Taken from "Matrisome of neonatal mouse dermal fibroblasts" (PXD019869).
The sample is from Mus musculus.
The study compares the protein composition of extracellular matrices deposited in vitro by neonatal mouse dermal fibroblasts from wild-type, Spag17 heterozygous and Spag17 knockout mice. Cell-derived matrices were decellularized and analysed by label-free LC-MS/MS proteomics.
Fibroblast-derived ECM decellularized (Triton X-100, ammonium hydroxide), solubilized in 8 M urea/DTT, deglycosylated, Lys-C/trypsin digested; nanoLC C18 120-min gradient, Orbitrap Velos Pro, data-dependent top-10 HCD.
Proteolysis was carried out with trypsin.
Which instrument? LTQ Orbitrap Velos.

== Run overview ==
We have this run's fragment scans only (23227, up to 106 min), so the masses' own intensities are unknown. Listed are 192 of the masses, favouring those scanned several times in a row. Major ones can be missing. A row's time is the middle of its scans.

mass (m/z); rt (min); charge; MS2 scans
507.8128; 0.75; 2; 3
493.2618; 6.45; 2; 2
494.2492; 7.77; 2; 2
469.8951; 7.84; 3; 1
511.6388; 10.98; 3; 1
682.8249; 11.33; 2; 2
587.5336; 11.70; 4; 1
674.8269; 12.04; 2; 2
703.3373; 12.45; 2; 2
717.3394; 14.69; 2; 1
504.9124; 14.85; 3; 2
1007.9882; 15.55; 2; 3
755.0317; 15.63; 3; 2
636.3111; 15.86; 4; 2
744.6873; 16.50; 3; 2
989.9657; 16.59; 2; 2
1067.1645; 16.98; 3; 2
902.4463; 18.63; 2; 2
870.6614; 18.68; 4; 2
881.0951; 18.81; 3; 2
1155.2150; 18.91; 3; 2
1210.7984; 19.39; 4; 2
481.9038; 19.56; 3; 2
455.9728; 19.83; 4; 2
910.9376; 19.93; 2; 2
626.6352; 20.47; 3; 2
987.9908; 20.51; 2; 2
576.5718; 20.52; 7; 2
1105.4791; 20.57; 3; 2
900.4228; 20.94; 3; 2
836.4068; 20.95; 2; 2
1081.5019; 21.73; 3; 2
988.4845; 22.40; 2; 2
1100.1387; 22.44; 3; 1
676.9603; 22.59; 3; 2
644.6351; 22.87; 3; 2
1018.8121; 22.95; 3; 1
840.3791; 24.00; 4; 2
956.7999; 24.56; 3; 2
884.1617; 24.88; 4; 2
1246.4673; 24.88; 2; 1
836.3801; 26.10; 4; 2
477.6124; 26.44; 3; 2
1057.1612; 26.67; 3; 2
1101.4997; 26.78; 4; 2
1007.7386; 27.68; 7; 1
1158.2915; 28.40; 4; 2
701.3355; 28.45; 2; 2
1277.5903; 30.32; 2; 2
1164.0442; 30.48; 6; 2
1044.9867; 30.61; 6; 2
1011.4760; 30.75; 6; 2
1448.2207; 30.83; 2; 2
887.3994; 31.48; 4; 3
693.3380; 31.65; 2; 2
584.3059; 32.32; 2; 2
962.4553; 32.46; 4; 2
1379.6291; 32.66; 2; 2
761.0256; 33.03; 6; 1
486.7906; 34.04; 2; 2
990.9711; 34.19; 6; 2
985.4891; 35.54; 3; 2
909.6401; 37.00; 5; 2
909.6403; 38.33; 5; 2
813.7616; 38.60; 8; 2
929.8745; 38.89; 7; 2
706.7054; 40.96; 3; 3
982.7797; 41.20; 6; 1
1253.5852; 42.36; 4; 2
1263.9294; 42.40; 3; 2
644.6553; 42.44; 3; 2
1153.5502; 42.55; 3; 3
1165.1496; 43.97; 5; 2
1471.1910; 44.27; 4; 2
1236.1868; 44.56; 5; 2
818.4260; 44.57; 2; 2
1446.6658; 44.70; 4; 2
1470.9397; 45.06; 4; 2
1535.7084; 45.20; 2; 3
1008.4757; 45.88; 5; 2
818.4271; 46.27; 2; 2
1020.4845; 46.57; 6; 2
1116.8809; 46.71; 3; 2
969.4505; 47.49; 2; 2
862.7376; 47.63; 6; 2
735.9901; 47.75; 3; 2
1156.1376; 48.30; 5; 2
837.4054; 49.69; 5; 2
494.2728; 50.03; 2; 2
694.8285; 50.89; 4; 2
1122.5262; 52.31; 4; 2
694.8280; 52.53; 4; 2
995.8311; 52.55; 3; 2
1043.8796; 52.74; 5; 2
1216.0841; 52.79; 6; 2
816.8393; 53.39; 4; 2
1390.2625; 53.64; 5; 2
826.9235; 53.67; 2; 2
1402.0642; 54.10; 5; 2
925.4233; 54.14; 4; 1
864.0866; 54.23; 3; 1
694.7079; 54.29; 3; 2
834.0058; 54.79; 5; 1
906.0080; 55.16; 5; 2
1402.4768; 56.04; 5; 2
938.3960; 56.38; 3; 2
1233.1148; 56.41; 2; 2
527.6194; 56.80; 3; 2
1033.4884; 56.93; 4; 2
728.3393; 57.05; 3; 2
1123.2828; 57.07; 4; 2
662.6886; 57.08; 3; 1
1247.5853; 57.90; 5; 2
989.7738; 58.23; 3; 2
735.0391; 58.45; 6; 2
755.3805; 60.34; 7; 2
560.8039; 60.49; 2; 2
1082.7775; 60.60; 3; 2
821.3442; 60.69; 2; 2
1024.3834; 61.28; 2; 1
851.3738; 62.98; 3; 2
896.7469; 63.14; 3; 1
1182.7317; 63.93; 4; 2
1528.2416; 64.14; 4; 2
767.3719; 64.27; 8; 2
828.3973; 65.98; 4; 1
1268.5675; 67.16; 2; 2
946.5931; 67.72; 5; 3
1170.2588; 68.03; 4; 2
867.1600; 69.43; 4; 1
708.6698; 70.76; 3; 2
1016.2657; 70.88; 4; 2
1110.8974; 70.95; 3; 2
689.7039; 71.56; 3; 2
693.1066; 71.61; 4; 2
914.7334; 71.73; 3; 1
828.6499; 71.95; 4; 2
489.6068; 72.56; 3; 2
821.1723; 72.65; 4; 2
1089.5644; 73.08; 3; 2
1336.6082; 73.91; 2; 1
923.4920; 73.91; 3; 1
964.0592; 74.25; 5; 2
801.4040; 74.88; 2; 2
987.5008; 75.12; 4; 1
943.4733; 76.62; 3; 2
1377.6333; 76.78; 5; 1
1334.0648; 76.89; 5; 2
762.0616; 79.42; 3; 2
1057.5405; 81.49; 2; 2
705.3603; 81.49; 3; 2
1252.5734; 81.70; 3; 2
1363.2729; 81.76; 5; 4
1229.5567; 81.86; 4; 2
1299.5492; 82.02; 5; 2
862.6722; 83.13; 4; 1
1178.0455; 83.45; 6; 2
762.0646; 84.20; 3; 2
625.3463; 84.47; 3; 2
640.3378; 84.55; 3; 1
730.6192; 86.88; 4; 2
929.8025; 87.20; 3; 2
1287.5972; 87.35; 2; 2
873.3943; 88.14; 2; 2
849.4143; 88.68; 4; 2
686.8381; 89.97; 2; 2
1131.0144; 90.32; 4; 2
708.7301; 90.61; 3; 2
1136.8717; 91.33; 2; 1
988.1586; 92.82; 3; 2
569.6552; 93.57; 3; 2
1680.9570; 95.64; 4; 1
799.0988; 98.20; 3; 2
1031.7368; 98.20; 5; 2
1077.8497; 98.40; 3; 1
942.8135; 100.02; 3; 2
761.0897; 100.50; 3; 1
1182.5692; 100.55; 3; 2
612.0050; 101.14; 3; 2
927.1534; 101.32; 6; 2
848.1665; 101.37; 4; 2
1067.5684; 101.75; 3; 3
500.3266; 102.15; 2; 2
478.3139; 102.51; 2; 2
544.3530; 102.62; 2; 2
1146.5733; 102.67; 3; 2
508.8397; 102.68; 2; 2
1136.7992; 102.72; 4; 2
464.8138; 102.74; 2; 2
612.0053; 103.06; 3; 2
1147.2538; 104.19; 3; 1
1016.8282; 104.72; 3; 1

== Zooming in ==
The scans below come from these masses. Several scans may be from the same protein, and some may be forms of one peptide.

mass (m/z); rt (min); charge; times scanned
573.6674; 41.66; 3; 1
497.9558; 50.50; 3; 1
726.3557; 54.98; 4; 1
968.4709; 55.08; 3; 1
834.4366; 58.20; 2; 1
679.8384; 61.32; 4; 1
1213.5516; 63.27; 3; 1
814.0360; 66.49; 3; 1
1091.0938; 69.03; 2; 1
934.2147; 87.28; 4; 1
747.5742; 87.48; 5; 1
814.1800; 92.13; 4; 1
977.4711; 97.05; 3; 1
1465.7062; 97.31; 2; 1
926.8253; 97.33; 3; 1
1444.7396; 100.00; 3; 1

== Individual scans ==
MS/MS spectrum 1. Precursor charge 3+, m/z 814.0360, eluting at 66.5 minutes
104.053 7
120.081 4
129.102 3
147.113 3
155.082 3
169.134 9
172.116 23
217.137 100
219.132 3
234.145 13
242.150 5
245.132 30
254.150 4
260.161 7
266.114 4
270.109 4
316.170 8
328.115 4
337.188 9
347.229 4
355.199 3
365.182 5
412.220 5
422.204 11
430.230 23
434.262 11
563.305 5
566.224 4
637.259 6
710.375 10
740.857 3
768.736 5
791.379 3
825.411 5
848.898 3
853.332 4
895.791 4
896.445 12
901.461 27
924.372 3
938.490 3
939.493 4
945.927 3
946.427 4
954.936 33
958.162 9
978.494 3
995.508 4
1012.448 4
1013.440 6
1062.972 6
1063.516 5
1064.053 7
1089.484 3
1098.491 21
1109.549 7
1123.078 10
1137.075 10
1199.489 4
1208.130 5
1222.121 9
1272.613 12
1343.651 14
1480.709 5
Top candidate: MIATDPDDTHAYNVADFESLSK
Match probability: 0.99
Fragment annotation: {"147.11": "y1", "234.15": "y2", "347.23": "y3", "434.26": "y4", "563.31": "y5", "710.38": "y6", "896.45": "y8", "995.51": "y9", "1109.55": "y10", "1272.61": "y11", "1343.65": "y12", "1480.71": "y13", "740.86": "y13^2", "791.38": "y14^2", "848.90": "y15^2", "954.94": "y17^2", "1012.45": "y18^2", "1062.97": "y19^2", "1098.49": "y20^2", "245.13": "b2", "316.17": "b3", "129.10": "y1-H2O", "945.93": "y17-H2O^2", "946.43": "y17-NH3^2", "1089.48": "y20-H2O^2", "217.14": "a2", "328.12": "DPD internal", "566.22": "PDDTH internal", "637.26": "PDDTHA internal", "104.05": "M immonium", "120.08": "F immonium"}

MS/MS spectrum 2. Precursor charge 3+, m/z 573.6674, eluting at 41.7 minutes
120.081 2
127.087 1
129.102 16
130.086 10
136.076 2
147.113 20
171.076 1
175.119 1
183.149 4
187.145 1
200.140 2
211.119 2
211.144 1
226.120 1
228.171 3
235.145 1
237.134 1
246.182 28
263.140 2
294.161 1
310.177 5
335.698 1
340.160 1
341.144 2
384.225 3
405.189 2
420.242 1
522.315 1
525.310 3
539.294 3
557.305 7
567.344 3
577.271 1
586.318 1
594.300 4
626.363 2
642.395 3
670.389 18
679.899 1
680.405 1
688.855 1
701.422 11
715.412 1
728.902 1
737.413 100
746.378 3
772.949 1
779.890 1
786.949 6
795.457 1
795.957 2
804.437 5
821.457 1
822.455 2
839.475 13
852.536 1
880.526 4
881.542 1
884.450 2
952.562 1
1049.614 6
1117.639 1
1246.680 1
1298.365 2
Top candidate: AREVTLPLPRPQDVK
Match probability: 0.99
Fragment annotation: {"147.11": "y1", "246.18": "y2", "586.32": "y5", "839.48": "y7", "420.24": "y7^2", "952.56": "y8", "1049.61": "y9", "525.31": "y9^2", "557.31": "b5", "670.39": "b6", "335.70": "b6^2", "384.23": "b7^2", "880.53": "b8", "567.34": "b10^2", "679.90": "b12^2", "737.41": "b13^2", "786.95": "b14^2", "129.10": "y1-H2O", "130.09": "y1-NH3", "228.17": "y2-H2O", "821.46": "y7-H2O", "822.46": "y7-NH3", "211.12": "b2-NH3", "340.16": "b3-NH3", "539.29": "b5-H2O", "728.90": "b13-NH3^2", "642.40": "a6", "852.54": "a8", "183.15": "LP-CO internal", "211.14": "LP internal", "226.12": "PQ internal", "341.14": "PQD internal", "594.30": "PRPQD internal", "680.41": "b12^2 M+1"}

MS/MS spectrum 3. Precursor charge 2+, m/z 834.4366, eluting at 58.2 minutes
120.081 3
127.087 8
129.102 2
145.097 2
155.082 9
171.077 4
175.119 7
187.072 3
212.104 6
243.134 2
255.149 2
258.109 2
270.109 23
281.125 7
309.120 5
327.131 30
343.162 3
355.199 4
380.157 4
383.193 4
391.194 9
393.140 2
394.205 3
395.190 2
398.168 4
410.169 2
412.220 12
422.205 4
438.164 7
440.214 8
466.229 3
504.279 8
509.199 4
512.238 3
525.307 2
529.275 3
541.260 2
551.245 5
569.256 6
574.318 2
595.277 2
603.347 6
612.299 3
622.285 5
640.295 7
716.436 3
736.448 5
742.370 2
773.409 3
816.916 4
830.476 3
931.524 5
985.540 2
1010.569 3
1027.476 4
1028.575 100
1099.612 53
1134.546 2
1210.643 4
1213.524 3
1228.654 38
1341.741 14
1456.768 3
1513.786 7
Top candidate: GPGDLEAPTNLVISER
Match probability: 0.99
Fragment annotation: {"175.12": "y1", "391.19": "y3", "504.28": "y4", "603.35": "y5", "716.44": "y6", "830.48": "y7", "931.52": "y8", "1028.58": "y9", "1099.61": "y10", "1228.65": "y11", "1341.74": "y12", "1456.77": "y13", "1513.79": "y14", "155.08": "b2", "212.10": "b3", "327.13": "b4", "440.21": "b5", "569.26": "b6", "640.30": "b7", "1010.57": "y9-H2O", "1210.64": "y11-H2O", "309.12": "b4-H2O", "422.21": "b5-H2O", "551.25": "b6-H2O", "622.29": "b7-H2O", "127.09": "a2", "412.22": "a5", "541.26": "a6", "612.30": "a7", "243.13": "LE internal", "270.11": "PGD internal", "383.19": "PGDL internal", "512.24": "PGDLE internal", "525.31": "PTNLV internal"}

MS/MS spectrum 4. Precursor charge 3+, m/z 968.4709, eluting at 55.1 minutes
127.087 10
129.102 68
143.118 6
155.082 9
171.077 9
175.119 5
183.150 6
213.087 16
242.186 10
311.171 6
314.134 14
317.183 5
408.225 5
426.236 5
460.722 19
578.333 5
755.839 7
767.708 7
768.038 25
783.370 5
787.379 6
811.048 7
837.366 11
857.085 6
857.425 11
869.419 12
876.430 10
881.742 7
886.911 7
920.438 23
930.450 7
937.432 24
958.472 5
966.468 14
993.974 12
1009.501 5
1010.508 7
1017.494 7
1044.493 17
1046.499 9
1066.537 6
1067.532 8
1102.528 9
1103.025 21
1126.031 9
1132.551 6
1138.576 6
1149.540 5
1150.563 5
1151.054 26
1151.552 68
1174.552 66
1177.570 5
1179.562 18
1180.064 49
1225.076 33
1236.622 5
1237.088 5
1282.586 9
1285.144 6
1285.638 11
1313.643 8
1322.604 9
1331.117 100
Top candidate: LKPDTPYTITVYSQYPDGEGGRMTGR via the M+1 peak
Match probability: 0.99
Fragment annotation: {"175.12": "y1", "920.44": "y9", "460.72": "y9^2", "755.84": "y14^2", "837.37": "y15^2", "886.91": "y16^2", "937.43": "y17^2", "993.97": "y18^2", "1044.49": "y19^2", "1126.03": "y20^2", "1174.55": "y21^2", "1225.08": "y22^2", "1282.59": "y23^2", "1331.12": "y24^2", "930.45": "y25^3", "242.19": "b2", "1322.60": "y24-NH3^2", "213.09": "PD internal", "314.13": "PDT internal"}

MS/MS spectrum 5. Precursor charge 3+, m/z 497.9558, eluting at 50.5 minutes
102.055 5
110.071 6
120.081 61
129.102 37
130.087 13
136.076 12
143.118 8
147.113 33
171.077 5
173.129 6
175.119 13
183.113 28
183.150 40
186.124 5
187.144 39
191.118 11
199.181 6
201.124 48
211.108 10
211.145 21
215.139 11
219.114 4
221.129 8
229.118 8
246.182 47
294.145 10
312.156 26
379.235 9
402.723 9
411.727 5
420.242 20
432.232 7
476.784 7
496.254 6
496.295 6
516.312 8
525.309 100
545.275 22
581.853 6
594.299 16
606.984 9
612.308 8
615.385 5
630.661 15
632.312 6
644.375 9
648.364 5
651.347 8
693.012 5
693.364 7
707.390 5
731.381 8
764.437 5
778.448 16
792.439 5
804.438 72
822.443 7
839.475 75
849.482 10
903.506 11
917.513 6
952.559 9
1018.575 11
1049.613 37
Relative to scan 2, the neutral mass is about 227.13 Da lighter. The peaks in common include scan 2's y1, y2, y7, y7^2, y8, y9 and y9^2.
Top candidate: EVTLPLPRPQDVK
Match probability: 0.99
Fragment annotation: {"147.11": "y1", "246.18": "y2", "839.48": "y7", "420.24": "y7^2", "952.56": "y8", "476.78": "y8^2", "1049.61": "y9", "525.31": "y9^2", "581.85": "y10^2", "229.12": "b2", "129.10": "y1-H2O", "130.09": "y1-NH3", "822.44": "y7-NH3", "411.73": "y7-NH3^2", "211.11": "b2-H2O", "312.16": "b3-H2O", "102.06": "a1", "201.12": "a2", "183.15": "LP-CO internal", "187.14": "TL-CO internal", "211.15": "LP internal", "215.14": "TL internal", "594.30": "PRPQD internal"}

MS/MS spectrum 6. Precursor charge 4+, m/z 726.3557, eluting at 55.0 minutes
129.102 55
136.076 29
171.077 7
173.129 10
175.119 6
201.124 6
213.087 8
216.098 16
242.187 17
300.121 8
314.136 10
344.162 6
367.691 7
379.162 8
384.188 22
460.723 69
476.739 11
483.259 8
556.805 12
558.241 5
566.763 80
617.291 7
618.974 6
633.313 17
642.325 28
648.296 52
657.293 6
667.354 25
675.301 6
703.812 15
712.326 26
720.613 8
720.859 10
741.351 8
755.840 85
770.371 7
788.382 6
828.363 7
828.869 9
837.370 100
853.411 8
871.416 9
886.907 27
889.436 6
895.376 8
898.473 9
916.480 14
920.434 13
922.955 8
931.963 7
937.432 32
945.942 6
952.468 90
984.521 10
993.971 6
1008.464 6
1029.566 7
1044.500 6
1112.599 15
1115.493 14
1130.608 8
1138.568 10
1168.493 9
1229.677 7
Top candidate: LKPDTPYTITVYSQYPDGEGGRMTGR
Match probability: 0.99
Fragment annotation: {"175.12": "y1", "367.69": "y7^2", "920.43": "y9", "460.72": "y9^2", "566.76": "y11^2", "648.30": "y12^2", "712.33": "y13^2", "755.84": "y14^2", "837.37": "y15^2", "886.91": "y16^2", "937.43": "y17^2", "993.97": "y18^2", "1044.50": "y19^2", "242.19": "b2", "916.48": "b8", "1029.57": "b9", "1130.61": "b10", "1229.68": "b11", "1115.49": "y11-NH3", "703.81": "y13-NH3^2", "828.36": "y15-H2O^2", "898.47": "b8-H2O", "1112.60": "b10-H2O", "556.81": "b10-H2O^2", "173.13": "TV-CO internal", "201.12": "TV internal", "213.09": "PD internal", "216.10": "SQ internal", "314.14": "PDT internal", "379.16": "YSQ internal", "675.30": "PDTPYT internal", "136.08": "Y immonium", "828.87": "y15-H2O^2 M+1"}

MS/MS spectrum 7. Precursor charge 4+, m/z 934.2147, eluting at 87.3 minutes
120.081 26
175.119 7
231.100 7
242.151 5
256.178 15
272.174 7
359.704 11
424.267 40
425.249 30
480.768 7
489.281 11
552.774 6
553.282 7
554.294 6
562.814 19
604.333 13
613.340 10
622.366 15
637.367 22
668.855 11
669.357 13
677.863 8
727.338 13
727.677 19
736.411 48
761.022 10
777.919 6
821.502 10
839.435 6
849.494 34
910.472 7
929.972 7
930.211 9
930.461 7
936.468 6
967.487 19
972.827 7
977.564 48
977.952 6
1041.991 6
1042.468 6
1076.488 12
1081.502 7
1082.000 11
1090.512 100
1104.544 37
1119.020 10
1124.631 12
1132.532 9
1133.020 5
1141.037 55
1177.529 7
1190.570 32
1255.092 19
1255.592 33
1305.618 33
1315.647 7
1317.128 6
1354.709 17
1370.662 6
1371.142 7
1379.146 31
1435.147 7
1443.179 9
Top candidate: RVPAPTNLQFTEVTPESFRGTWDHGASDVSLYR
Match probability: 0.99
Fragment annotation: {"175.12": "y1", "637.37": "y5", "839.44": "y7", "910.47": "y8", "967.49": "y9", "1104.54": "y10", "552.77": "y10^2", "1041.99": "y18^2", "1090.51": "y19^2", "727.34": "y19^3", "1141.04": "y20^2", "761.02": "y20^3", "1190.57": "y21^2", "1255.09": "y22^2", "1305.62": "y23^2", "1379.15": "y24^2", "1443.18": "y25^2", "256.18": "b2", "424.27": "b4", "622.37": "b6", "736.41": "b7", "849.49": "b8", "425.25": "b8^2", "977.56": "b9", "489.28": "b9^2", "1124.63": "b10", "562.81": "b10^2", "613.34": "b11^2", "1354.71": "b12", "677.86": "b12^2", "777.92": "b14^2", "1315.65": "b23^2", "1081.50": "y19-H2O^2", "1082.00": "y19-NH3^2", "1132.53": "y20-NH3^2", "120.08": "b2-NH3^2", "359.70": "b7-H2O^2", "480.77": "b9-NH3^2", "554.29": "b10-NH3^2", "604.33": "b11-H2O^2", "668.86": "b12-H2O^2", "821.50": "a8", "231.10": "TE internal", "242.15": "LQ internal", "669.36": "b12-H2O^2 M+1", "727.68": "y19^3 M+1", "1255.59": "y22^2 M+1"}

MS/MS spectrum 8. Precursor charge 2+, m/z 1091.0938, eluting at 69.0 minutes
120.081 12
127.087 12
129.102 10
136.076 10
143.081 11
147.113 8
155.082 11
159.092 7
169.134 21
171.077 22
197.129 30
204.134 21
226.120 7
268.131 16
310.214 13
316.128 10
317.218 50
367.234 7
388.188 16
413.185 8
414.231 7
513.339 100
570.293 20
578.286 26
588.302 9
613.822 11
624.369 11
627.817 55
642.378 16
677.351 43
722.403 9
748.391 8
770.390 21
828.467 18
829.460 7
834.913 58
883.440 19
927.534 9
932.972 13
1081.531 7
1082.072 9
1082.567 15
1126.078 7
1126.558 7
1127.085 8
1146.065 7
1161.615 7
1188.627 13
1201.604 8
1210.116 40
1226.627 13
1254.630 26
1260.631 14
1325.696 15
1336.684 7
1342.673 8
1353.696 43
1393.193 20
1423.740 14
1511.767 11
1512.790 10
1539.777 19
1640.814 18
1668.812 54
Top candidate: LRDVTHSTMNVVWEPVLGK
Match probability: 0.90
Fragment annotation: {"147.11": "y1", "204.13": "y2", "317.22": "y3", "513.34": "y5", "642.38": "y6", "828.47": "y7", "927.53": "y8", "722.40": "b6", "578.29": "b10^2", "1254.63": "b11", "627.82": "b11^2", "1353.70": "b12", "677.35": "b12^2", "1539.78": "b13", "770.39": "b13^2", "1668.81": "b14", "834.91": "b14^2", "883.44": "b15^2", "932.97": "b16^2", "129.10": "y1-H2O", "624.37": "y6-H2O", "1226.63": "a11", "1325.70": "a12", "1640.81": "a14", "1082.07": "prec-H2O^2", "1082.57": "prec-NH3^2", "169.13": "PV-CO internal", "197.13": "PV internal", "310.21": "PVL internal", "316.13": "WE internal", "367.23": "PVLG internal", "413.19": "WEP internal", "159.09": "W immonium"}

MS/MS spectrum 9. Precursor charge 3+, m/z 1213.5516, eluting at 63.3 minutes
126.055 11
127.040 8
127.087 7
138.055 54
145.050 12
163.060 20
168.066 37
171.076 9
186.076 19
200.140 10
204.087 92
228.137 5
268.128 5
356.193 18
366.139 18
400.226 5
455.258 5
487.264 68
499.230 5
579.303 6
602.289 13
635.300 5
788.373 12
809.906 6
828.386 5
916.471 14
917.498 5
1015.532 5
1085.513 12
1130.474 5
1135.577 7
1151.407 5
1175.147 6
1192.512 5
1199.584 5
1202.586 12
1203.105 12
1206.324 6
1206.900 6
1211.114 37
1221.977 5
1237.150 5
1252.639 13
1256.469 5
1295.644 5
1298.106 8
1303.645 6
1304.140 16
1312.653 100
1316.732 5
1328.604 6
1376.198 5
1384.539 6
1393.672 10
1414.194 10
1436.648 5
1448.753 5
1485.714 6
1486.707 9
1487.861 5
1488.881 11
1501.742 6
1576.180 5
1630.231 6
Top candidate: NLQVYN(+1216.42)ATSNSLTVKWDPASGR via the M+1 peak
Match probability: 0.90
Fragment annotation: {"487.26": "y5", "602.29": "y6", "788.37": "y7", "916.47": "y8", "1015.53": "y9", "809.91": "y15^2", "228.14": "b2", "356.19": "b3", "455.26": "b4", "200.14": "a2", "138.06": "ox HexNAc fragment", "168.07": "ox HexNAc-2H2O", "186.08": "ox HexNAc-H2O", "204.09": "ox HexNAc", "366.14": "ox HexHexNAc", "1211.11": "Y0^2", "1312.65": "Y1^2", "1414.19": "Y2^2"}

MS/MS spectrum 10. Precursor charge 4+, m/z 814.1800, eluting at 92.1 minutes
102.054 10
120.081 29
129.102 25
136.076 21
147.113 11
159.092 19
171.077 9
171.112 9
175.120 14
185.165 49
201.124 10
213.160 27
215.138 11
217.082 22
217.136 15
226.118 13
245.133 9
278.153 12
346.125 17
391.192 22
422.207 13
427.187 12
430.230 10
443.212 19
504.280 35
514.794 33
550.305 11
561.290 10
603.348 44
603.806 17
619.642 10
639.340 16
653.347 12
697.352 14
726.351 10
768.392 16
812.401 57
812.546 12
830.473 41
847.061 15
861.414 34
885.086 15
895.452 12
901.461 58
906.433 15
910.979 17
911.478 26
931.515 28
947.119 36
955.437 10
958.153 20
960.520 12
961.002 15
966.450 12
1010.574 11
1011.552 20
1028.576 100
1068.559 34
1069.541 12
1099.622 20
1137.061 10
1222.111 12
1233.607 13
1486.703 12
Top candidate: IVDDLTINLC(+57.02)NSVKGPGDLEAPTNLVISER via the M+1 peak
Match probability: 0.80
Fragment annotation: {"175.12": "y1", "391.19": "y3", "504.28": "y4", "603.35": "y5", "830.47": "y7", "931.52": "y8", "1028.58": "y9", "514.79": "y9^2", "1099.62": "y10", "550.31": "y10^2", "213.16": "b2", "443.21": "b4", "1010.57": "y9-H2O", "1011.55": "y9-NH3", "1233.61": "y23-NH3^2", "639.34": "b6-H2O", "185.17": "a2", "102.05": "E immonium"}

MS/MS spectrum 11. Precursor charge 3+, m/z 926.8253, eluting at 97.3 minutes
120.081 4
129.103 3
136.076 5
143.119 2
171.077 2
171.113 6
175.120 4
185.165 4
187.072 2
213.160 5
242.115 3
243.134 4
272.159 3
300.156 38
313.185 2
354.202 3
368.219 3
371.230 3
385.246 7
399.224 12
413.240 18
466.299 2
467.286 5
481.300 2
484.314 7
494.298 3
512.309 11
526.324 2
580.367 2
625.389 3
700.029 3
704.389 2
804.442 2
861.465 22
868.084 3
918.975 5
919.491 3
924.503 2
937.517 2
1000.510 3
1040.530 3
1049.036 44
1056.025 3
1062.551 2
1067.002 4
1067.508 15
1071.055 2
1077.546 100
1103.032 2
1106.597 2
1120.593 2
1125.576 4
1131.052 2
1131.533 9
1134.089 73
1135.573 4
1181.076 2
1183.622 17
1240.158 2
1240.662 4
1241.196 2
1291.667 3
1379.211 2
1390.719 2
Top candidate: LGELVLGPYDNTVVLEELRAGTTYR
Match probability: 0.99
Fragment annotation: {"175.12": "y1", "937.52": "y8", "704.39": "y12^2", "804.44": "y14^2", "861.47": "y15^2", "918.98": "y16^2", "1000.51": "y17^2", "1049.04": "y18^2", "1077.55": "y19^2", "1134.09": "y20^2", "1183.62": "y21^2", "1240.16": "y22^2", "171.11": "b2", "300.16": "b3", "413.24": "b4", "512.31": "b5", "625.39": "b6", "1291.67": "y11-NH3", "1040.53": "y18-NH3^2", "1125.58": "y20-NH3^2", "494.30": "b5-H2O", "143.12": "a2", "272.16": "a3", "385.25": "a4", "484.31": "a5", "185.17": "LV-CO internal", "187.07": "GE internal", "213.16": "LV internal", "243.13": "EL internal", "399.22": "GELV internal", "136.08": "Y immonium", "1240.66": "y22^2 M+1"}

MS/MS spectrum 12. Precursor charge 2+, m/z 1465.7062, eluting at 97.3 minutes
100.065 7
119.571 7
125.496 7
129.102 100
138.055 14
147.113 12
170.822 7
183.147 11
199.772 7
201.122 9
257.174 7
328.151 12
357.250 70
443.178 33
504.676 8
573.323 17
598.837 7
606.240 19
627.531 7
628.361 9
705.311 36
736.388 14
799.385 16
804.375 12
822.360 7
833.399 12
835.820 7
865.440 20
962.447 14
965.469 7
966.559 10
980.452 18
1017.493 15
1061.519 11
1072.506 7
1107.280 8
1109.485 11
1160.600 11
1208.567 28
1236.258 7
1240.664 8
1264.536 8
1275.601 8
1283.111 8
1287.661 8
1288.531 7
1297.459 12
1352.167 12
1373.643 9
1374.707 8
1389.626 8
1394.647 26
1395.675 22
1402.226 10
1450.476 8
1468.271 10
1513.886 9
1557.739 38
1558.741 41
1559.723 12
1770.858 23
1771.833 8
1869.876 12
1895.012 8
Top candidate: DLKPETDYVVNVYSVVEDEYSEPLK
Match probability: 0.99
Fragment annotation: {"147.11": "y1", "357.25": "y3", "573.32": "y5", "736.39": "y6", "865.44": "y7", "980.45": "y8", "1109.49": "y9", "1208.57": "y10", "1394.65": "y12", "1557.74": "y13", "1770.86": "y15", "1869.88": "y16", "799.39": "b7", "962.45": "b8", "1061.52": "b9", "1160.60": "b10", "129.10": "y1-H2O", "201.12": "a2", "328.15": "PET internal", "443.18": "PETD internal", "606.24": "PETDY internal", "705.31": "PETDYV internal", "1558.74": "y13 M+1"}

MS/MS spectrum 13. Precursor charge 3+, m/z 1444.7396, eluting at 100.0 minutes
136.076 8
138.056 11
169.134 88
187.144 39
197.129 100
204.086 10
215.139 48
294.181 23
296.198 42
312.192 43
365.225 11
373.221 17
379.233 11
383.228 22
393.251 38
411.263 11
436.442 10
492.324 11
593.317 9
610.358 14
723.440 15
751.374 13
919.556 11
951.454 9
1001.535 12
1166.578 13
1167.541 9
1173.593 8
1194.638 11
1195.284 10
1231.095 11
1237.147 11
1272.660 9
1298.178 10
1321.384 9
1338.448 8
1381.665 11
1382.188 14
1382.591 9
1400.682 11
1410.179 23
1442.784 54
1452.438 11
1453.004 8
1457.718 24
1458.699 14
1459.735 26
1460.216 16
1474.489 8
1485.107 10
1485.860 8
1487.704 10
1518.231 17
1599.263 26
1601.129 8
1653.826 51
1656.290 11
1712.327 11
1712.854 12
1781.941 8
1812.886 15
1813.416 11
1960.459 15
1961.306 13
Top candidate: TLPVPVVSLN(+0.98)IYDVGPTTMHVQWQPVGGATGYTVSYQPTR via the M+2 peak
Match probability: 0.65
Other contenders: TLPVPVVSLNIYDVGPTTMHVQWQPVGGATGYTVSYQPTR via the M+3 peak, probability 0.25
Either deamidation, or the instrument picked a heavier isotope.
Fragment annotation under the best match: {"373.22": "y3", "751.37": "y6", "1400.68": "y13", "1457.72": "y14", "1653.83": "y16", "1166.58": "y21^2", "1381.67": "y25^2", "1410.18": "y26^2", "1459.74": "y27^2", "1812.89": "y33^2", "1960.46": "y36^2", "215.14": "b2", "312.19": "b3", "411.26": "b4", "197.13": "b2-H2O", "294.18": "b3-H2O", "393.25": "b4-H2O", "1173.59": "b22-NH3^2", "187.14": "a2", "296.20": "VPV internal", "383.23": "PVVS internal", "136.08": "Y immonium"}

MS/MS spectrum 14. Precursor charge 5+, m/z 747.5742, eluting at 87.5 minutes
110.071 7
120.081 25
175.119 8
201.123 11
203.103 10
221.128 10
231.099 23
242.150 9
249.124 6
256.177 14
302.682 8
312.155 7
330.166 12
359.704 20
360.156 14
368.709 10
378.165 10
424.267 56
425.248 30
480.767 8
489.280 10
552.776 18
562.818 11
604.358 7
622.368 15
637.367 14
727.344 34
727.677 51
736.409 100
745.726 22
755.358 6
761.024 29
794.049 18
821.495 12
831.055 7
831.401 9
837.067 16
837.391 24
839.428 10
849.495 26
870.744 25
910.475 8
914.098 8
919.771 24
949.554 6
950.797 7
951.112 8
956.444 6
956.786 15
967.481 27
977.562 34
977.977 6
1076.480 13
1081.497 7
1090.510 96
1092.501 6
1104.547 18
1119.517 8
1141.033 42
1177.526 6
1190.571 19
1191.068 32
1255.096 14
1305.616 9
The same neutral mass as scan 7, in a different charge state and at about the same time. The peaks in common include that scan's y10^2, y19^2, y19^3, y20^2, y20^3, y21^2, y22^2 and y23^2.
Top candidate: RVPAPTNLQFTEVTPESFRGTWDHGASDVSLYR
Match probability: 0.99
Fragment annotation: {"175.12": "y1", "637.37": "y5", "839.43": "y7", "967.48": "y9", "1104.55": "y10", "552.78": "y10^2", "1090.51": "y19^2", "727.34": "y19^3", "1141.03": "y20^2", "761.02": "y20^3", "1190.57": "y21^2", "794.05": "y21^3", "1255.10": "y22^2", "837.07": "y22^3", "1305.62": "y23^2", "870.74": "y23^3", "919.77": "y24^3", "256.18": "b2", "424.27": "b4", "622.37": "b6", "736.41": "b7", "368.71": "b7^2", "849.50": "b8", "425.25": "b8^2", "977.56": "b9", "489.28": "b9^2", "562.82": "b10^2", "1081.50": "y19-H2O^2", "120.08": "b2-NH3^2", "604.36": "b6-H2O", "302.68": "b6-H2O^2", "359.70": "b7-H2O^2", "480.77": "b9-NH3^2", "821.50": "a8", "949.55": "a9", "201.12": "VT internal", "203.10": "TE-CO internal", "221.13": "FT-CO internal", "231.10": "TE internal", "242.15": "LQ internal", "249.12": "FT internal", "312.16": "TEV-H2O internal", "330.17": "TEV internal", "360.16": "FTE-H2O internal", "378.17": "FTE internal", "110.07": "H immonium", "727.68": "y19^3 M+1", "1191.07": "y21^2 M+1"}

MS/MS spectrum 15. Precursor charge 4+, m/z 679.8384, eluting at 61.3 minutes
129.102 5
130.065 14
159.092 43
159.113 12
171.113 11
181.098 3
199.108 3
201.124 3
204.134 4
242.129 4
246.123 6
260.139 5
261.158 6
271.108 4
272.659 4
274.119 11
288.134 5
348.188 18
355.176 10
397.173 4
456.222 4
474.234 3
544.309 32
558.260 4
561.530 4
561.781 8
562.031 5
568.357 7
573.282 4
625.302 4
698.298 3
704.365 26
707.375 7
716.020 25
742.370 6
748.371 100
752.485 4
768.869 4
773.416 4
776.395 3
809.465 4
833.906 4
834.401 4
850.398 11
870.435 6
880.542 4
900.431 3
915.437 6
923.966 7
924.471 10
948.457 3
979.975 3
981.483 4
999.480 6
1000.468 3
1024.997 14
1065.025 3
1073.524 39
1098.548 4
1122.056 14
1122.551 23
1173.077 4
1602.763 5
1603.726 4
Top candidate: VSWTPPSDSVDRYKVEYYPVSGGK
Match probability: 0.99
Fragment annotation: {"204.13": "y2", "261.16": "y3", "348.19": "y4", "544.31": "y6", "272.66": "y6^2", "707.38": "y7", "870.44": "y8", "999.48": "y9", "1098.55": "y10", "773.42": "y13^2", "981.48": "y17^2", "1025.00": "y18^2", "1073.52": "y19^2", "716.02": "y19^3", "1122.06": "y20^2", "748.37": "y20^3", "474.23": "b4", "573.28": "b15^3", "129.10": "y1-H2O", "1065.03": "y19-NH3^2", "355.18": "b3-H2O", "456.22": "b4-H2O", "915.44": "b16-NH3^2", "159.11": "a2", "171.11": "TP-CO internal", "181.10": "TP-H2O internal", "199.11": "TP internal", "246.12": "SW-CO internal", "260.14": "WT-CO internal", "274.12": "SW internal", "288.13": "WT internal", "397.17": "PPSD internal", "159.09": "W immonium", "1122.55": "y20^2 M+1"}

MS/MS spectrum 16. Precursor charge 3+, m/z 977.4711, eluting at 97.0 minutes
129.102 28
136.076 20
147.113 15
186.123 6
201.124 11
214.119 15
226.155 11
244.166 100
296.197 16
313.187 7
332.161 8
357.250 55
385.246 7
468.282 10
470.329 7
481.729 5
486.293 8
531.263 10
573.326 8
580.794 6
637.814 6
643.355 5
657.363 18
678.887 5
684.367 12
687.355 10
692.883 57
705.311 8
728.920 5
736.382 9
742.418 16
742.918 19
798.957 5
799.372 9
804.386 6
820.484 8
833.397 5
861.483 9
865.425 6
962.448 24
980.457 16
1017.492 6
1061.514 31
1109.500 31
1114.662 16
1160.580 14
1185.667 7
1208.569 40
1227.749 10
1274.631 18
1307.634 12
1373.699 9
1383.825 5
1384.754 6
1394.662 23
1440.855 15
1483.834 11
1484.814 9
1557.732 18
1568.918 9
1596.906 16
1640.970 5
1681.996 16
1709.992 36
Same neutral mass as scan 12, at another charge and at about the same time. The peaks in common include that scan's y5, y6, y7, y8, y9, y10, y12 and y13.
Top candidate: DLKPETDYVVNVYSVVEDEYSEPLK
Match probability: 0.90
Fragment annotation: {"147.11": "y1", "357.25": "y3", "486.29": "y4", "573.33": "y5", "736.38": "y6", "865.43": "y7", "980.46": "y8", "1109.50": "y9", "1208.57": "y10", "1307.63": "y11", "1394.66": "y12", "1557.73": "y13", "684.37": "b6", "799.37": "b7", "962.45": "b8", "481.73": "b8^2", "1061.51": "b9", "531.26": "b9^2", "1160.58": "b10", "580.79": "b10^2", "1274.63": "b11", "637.81": "b11^2", "1373.70": "b12", "687.36": "b12^2", "129.10": "y1-H2O", "468.28": "y4-H2O", "201.12": "a2", "186.12": "VN-CO internal", "214.12": "VN internal", "226.16": "KP internal", "313.19": "VVN internal", "705.31": "PETDYV internal", "136.08": "Y immonium"}

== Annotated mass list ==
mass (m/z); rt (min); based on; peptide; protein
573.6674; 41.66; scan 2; AREVTLPLPRPQDVK; Col12a1
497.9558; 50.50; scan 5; EVTLPLPRPQDVK; Col12a1
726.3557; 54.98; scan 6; LKPDTPYTITVYSQYPDGEGGRMTGR; Col12a1
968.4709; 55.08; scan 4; LKPDTPYTITVYSQYPDGEGGRMTGR via the M+1 peak; Col12a1
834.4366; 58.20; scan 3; GPGDLEAPTNLVISER; Col12a1
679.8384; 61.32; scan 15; VSWTPPSDSVDRYKVEYYPVSGGK; Col12a1
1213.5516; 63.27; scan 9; NLQVYN(+1216.42)ATSNSLTVKWDPASGR via the M+1 peak; Col12a1
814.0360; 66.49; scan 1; MIATDPDDTHAYNVADFESLSK; Col12a1
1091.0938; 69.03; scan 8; LRDVTHSTMNVVWEPVLGK; Col12a1
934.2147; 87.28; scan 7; RVPAPTNLQFTEVTPESFRGTWDHGASDVSLYR; Col12a1
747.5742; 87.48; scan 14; RVPAPTNLQFTEVTPESFRGTWDHGASDVSLYR; Col12a1
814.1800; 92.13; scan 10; IVDDLTINLC(+57.02)NSVKGPGDLEAPTNLVISER via the M+1 peak (uncertain); Col12a1, if the peptide is right
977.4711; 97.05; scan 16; DLKPETDYVVNVYSVVEDEYSEPLK; Col12a1
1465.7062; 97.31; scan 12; DLKPETDYVVNVYSVVEDEYSEPLK; Col12a1
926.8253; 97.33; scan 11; LGELVLGPYDNTVVLEELRAGTTYR; Col12a1
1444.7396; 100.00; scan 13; TLPVPVVSLN(+0.98)IYDVGPTTMHVQWQPVGGATGYTVSYQPTR via the M+2 peak (uncertain); Col12a1

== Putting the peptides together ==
- Scans 1, 2, 3, 4, 5, 6, 7, 8, 9, 11, 12, 13, 14, 15 and 16: 12 peptides of Collagen alpha-1(XII) chain (Col12a1, Q60847). These scans cover residues 1130-1154, 1345-1366, 1381-1396, 1403-1426, 1443-1467, 1472-1511, 1559-1592, 1654-1686, 1760-1781 and 1815-1840 of its 3120 residues. Scan 10 may belong here too.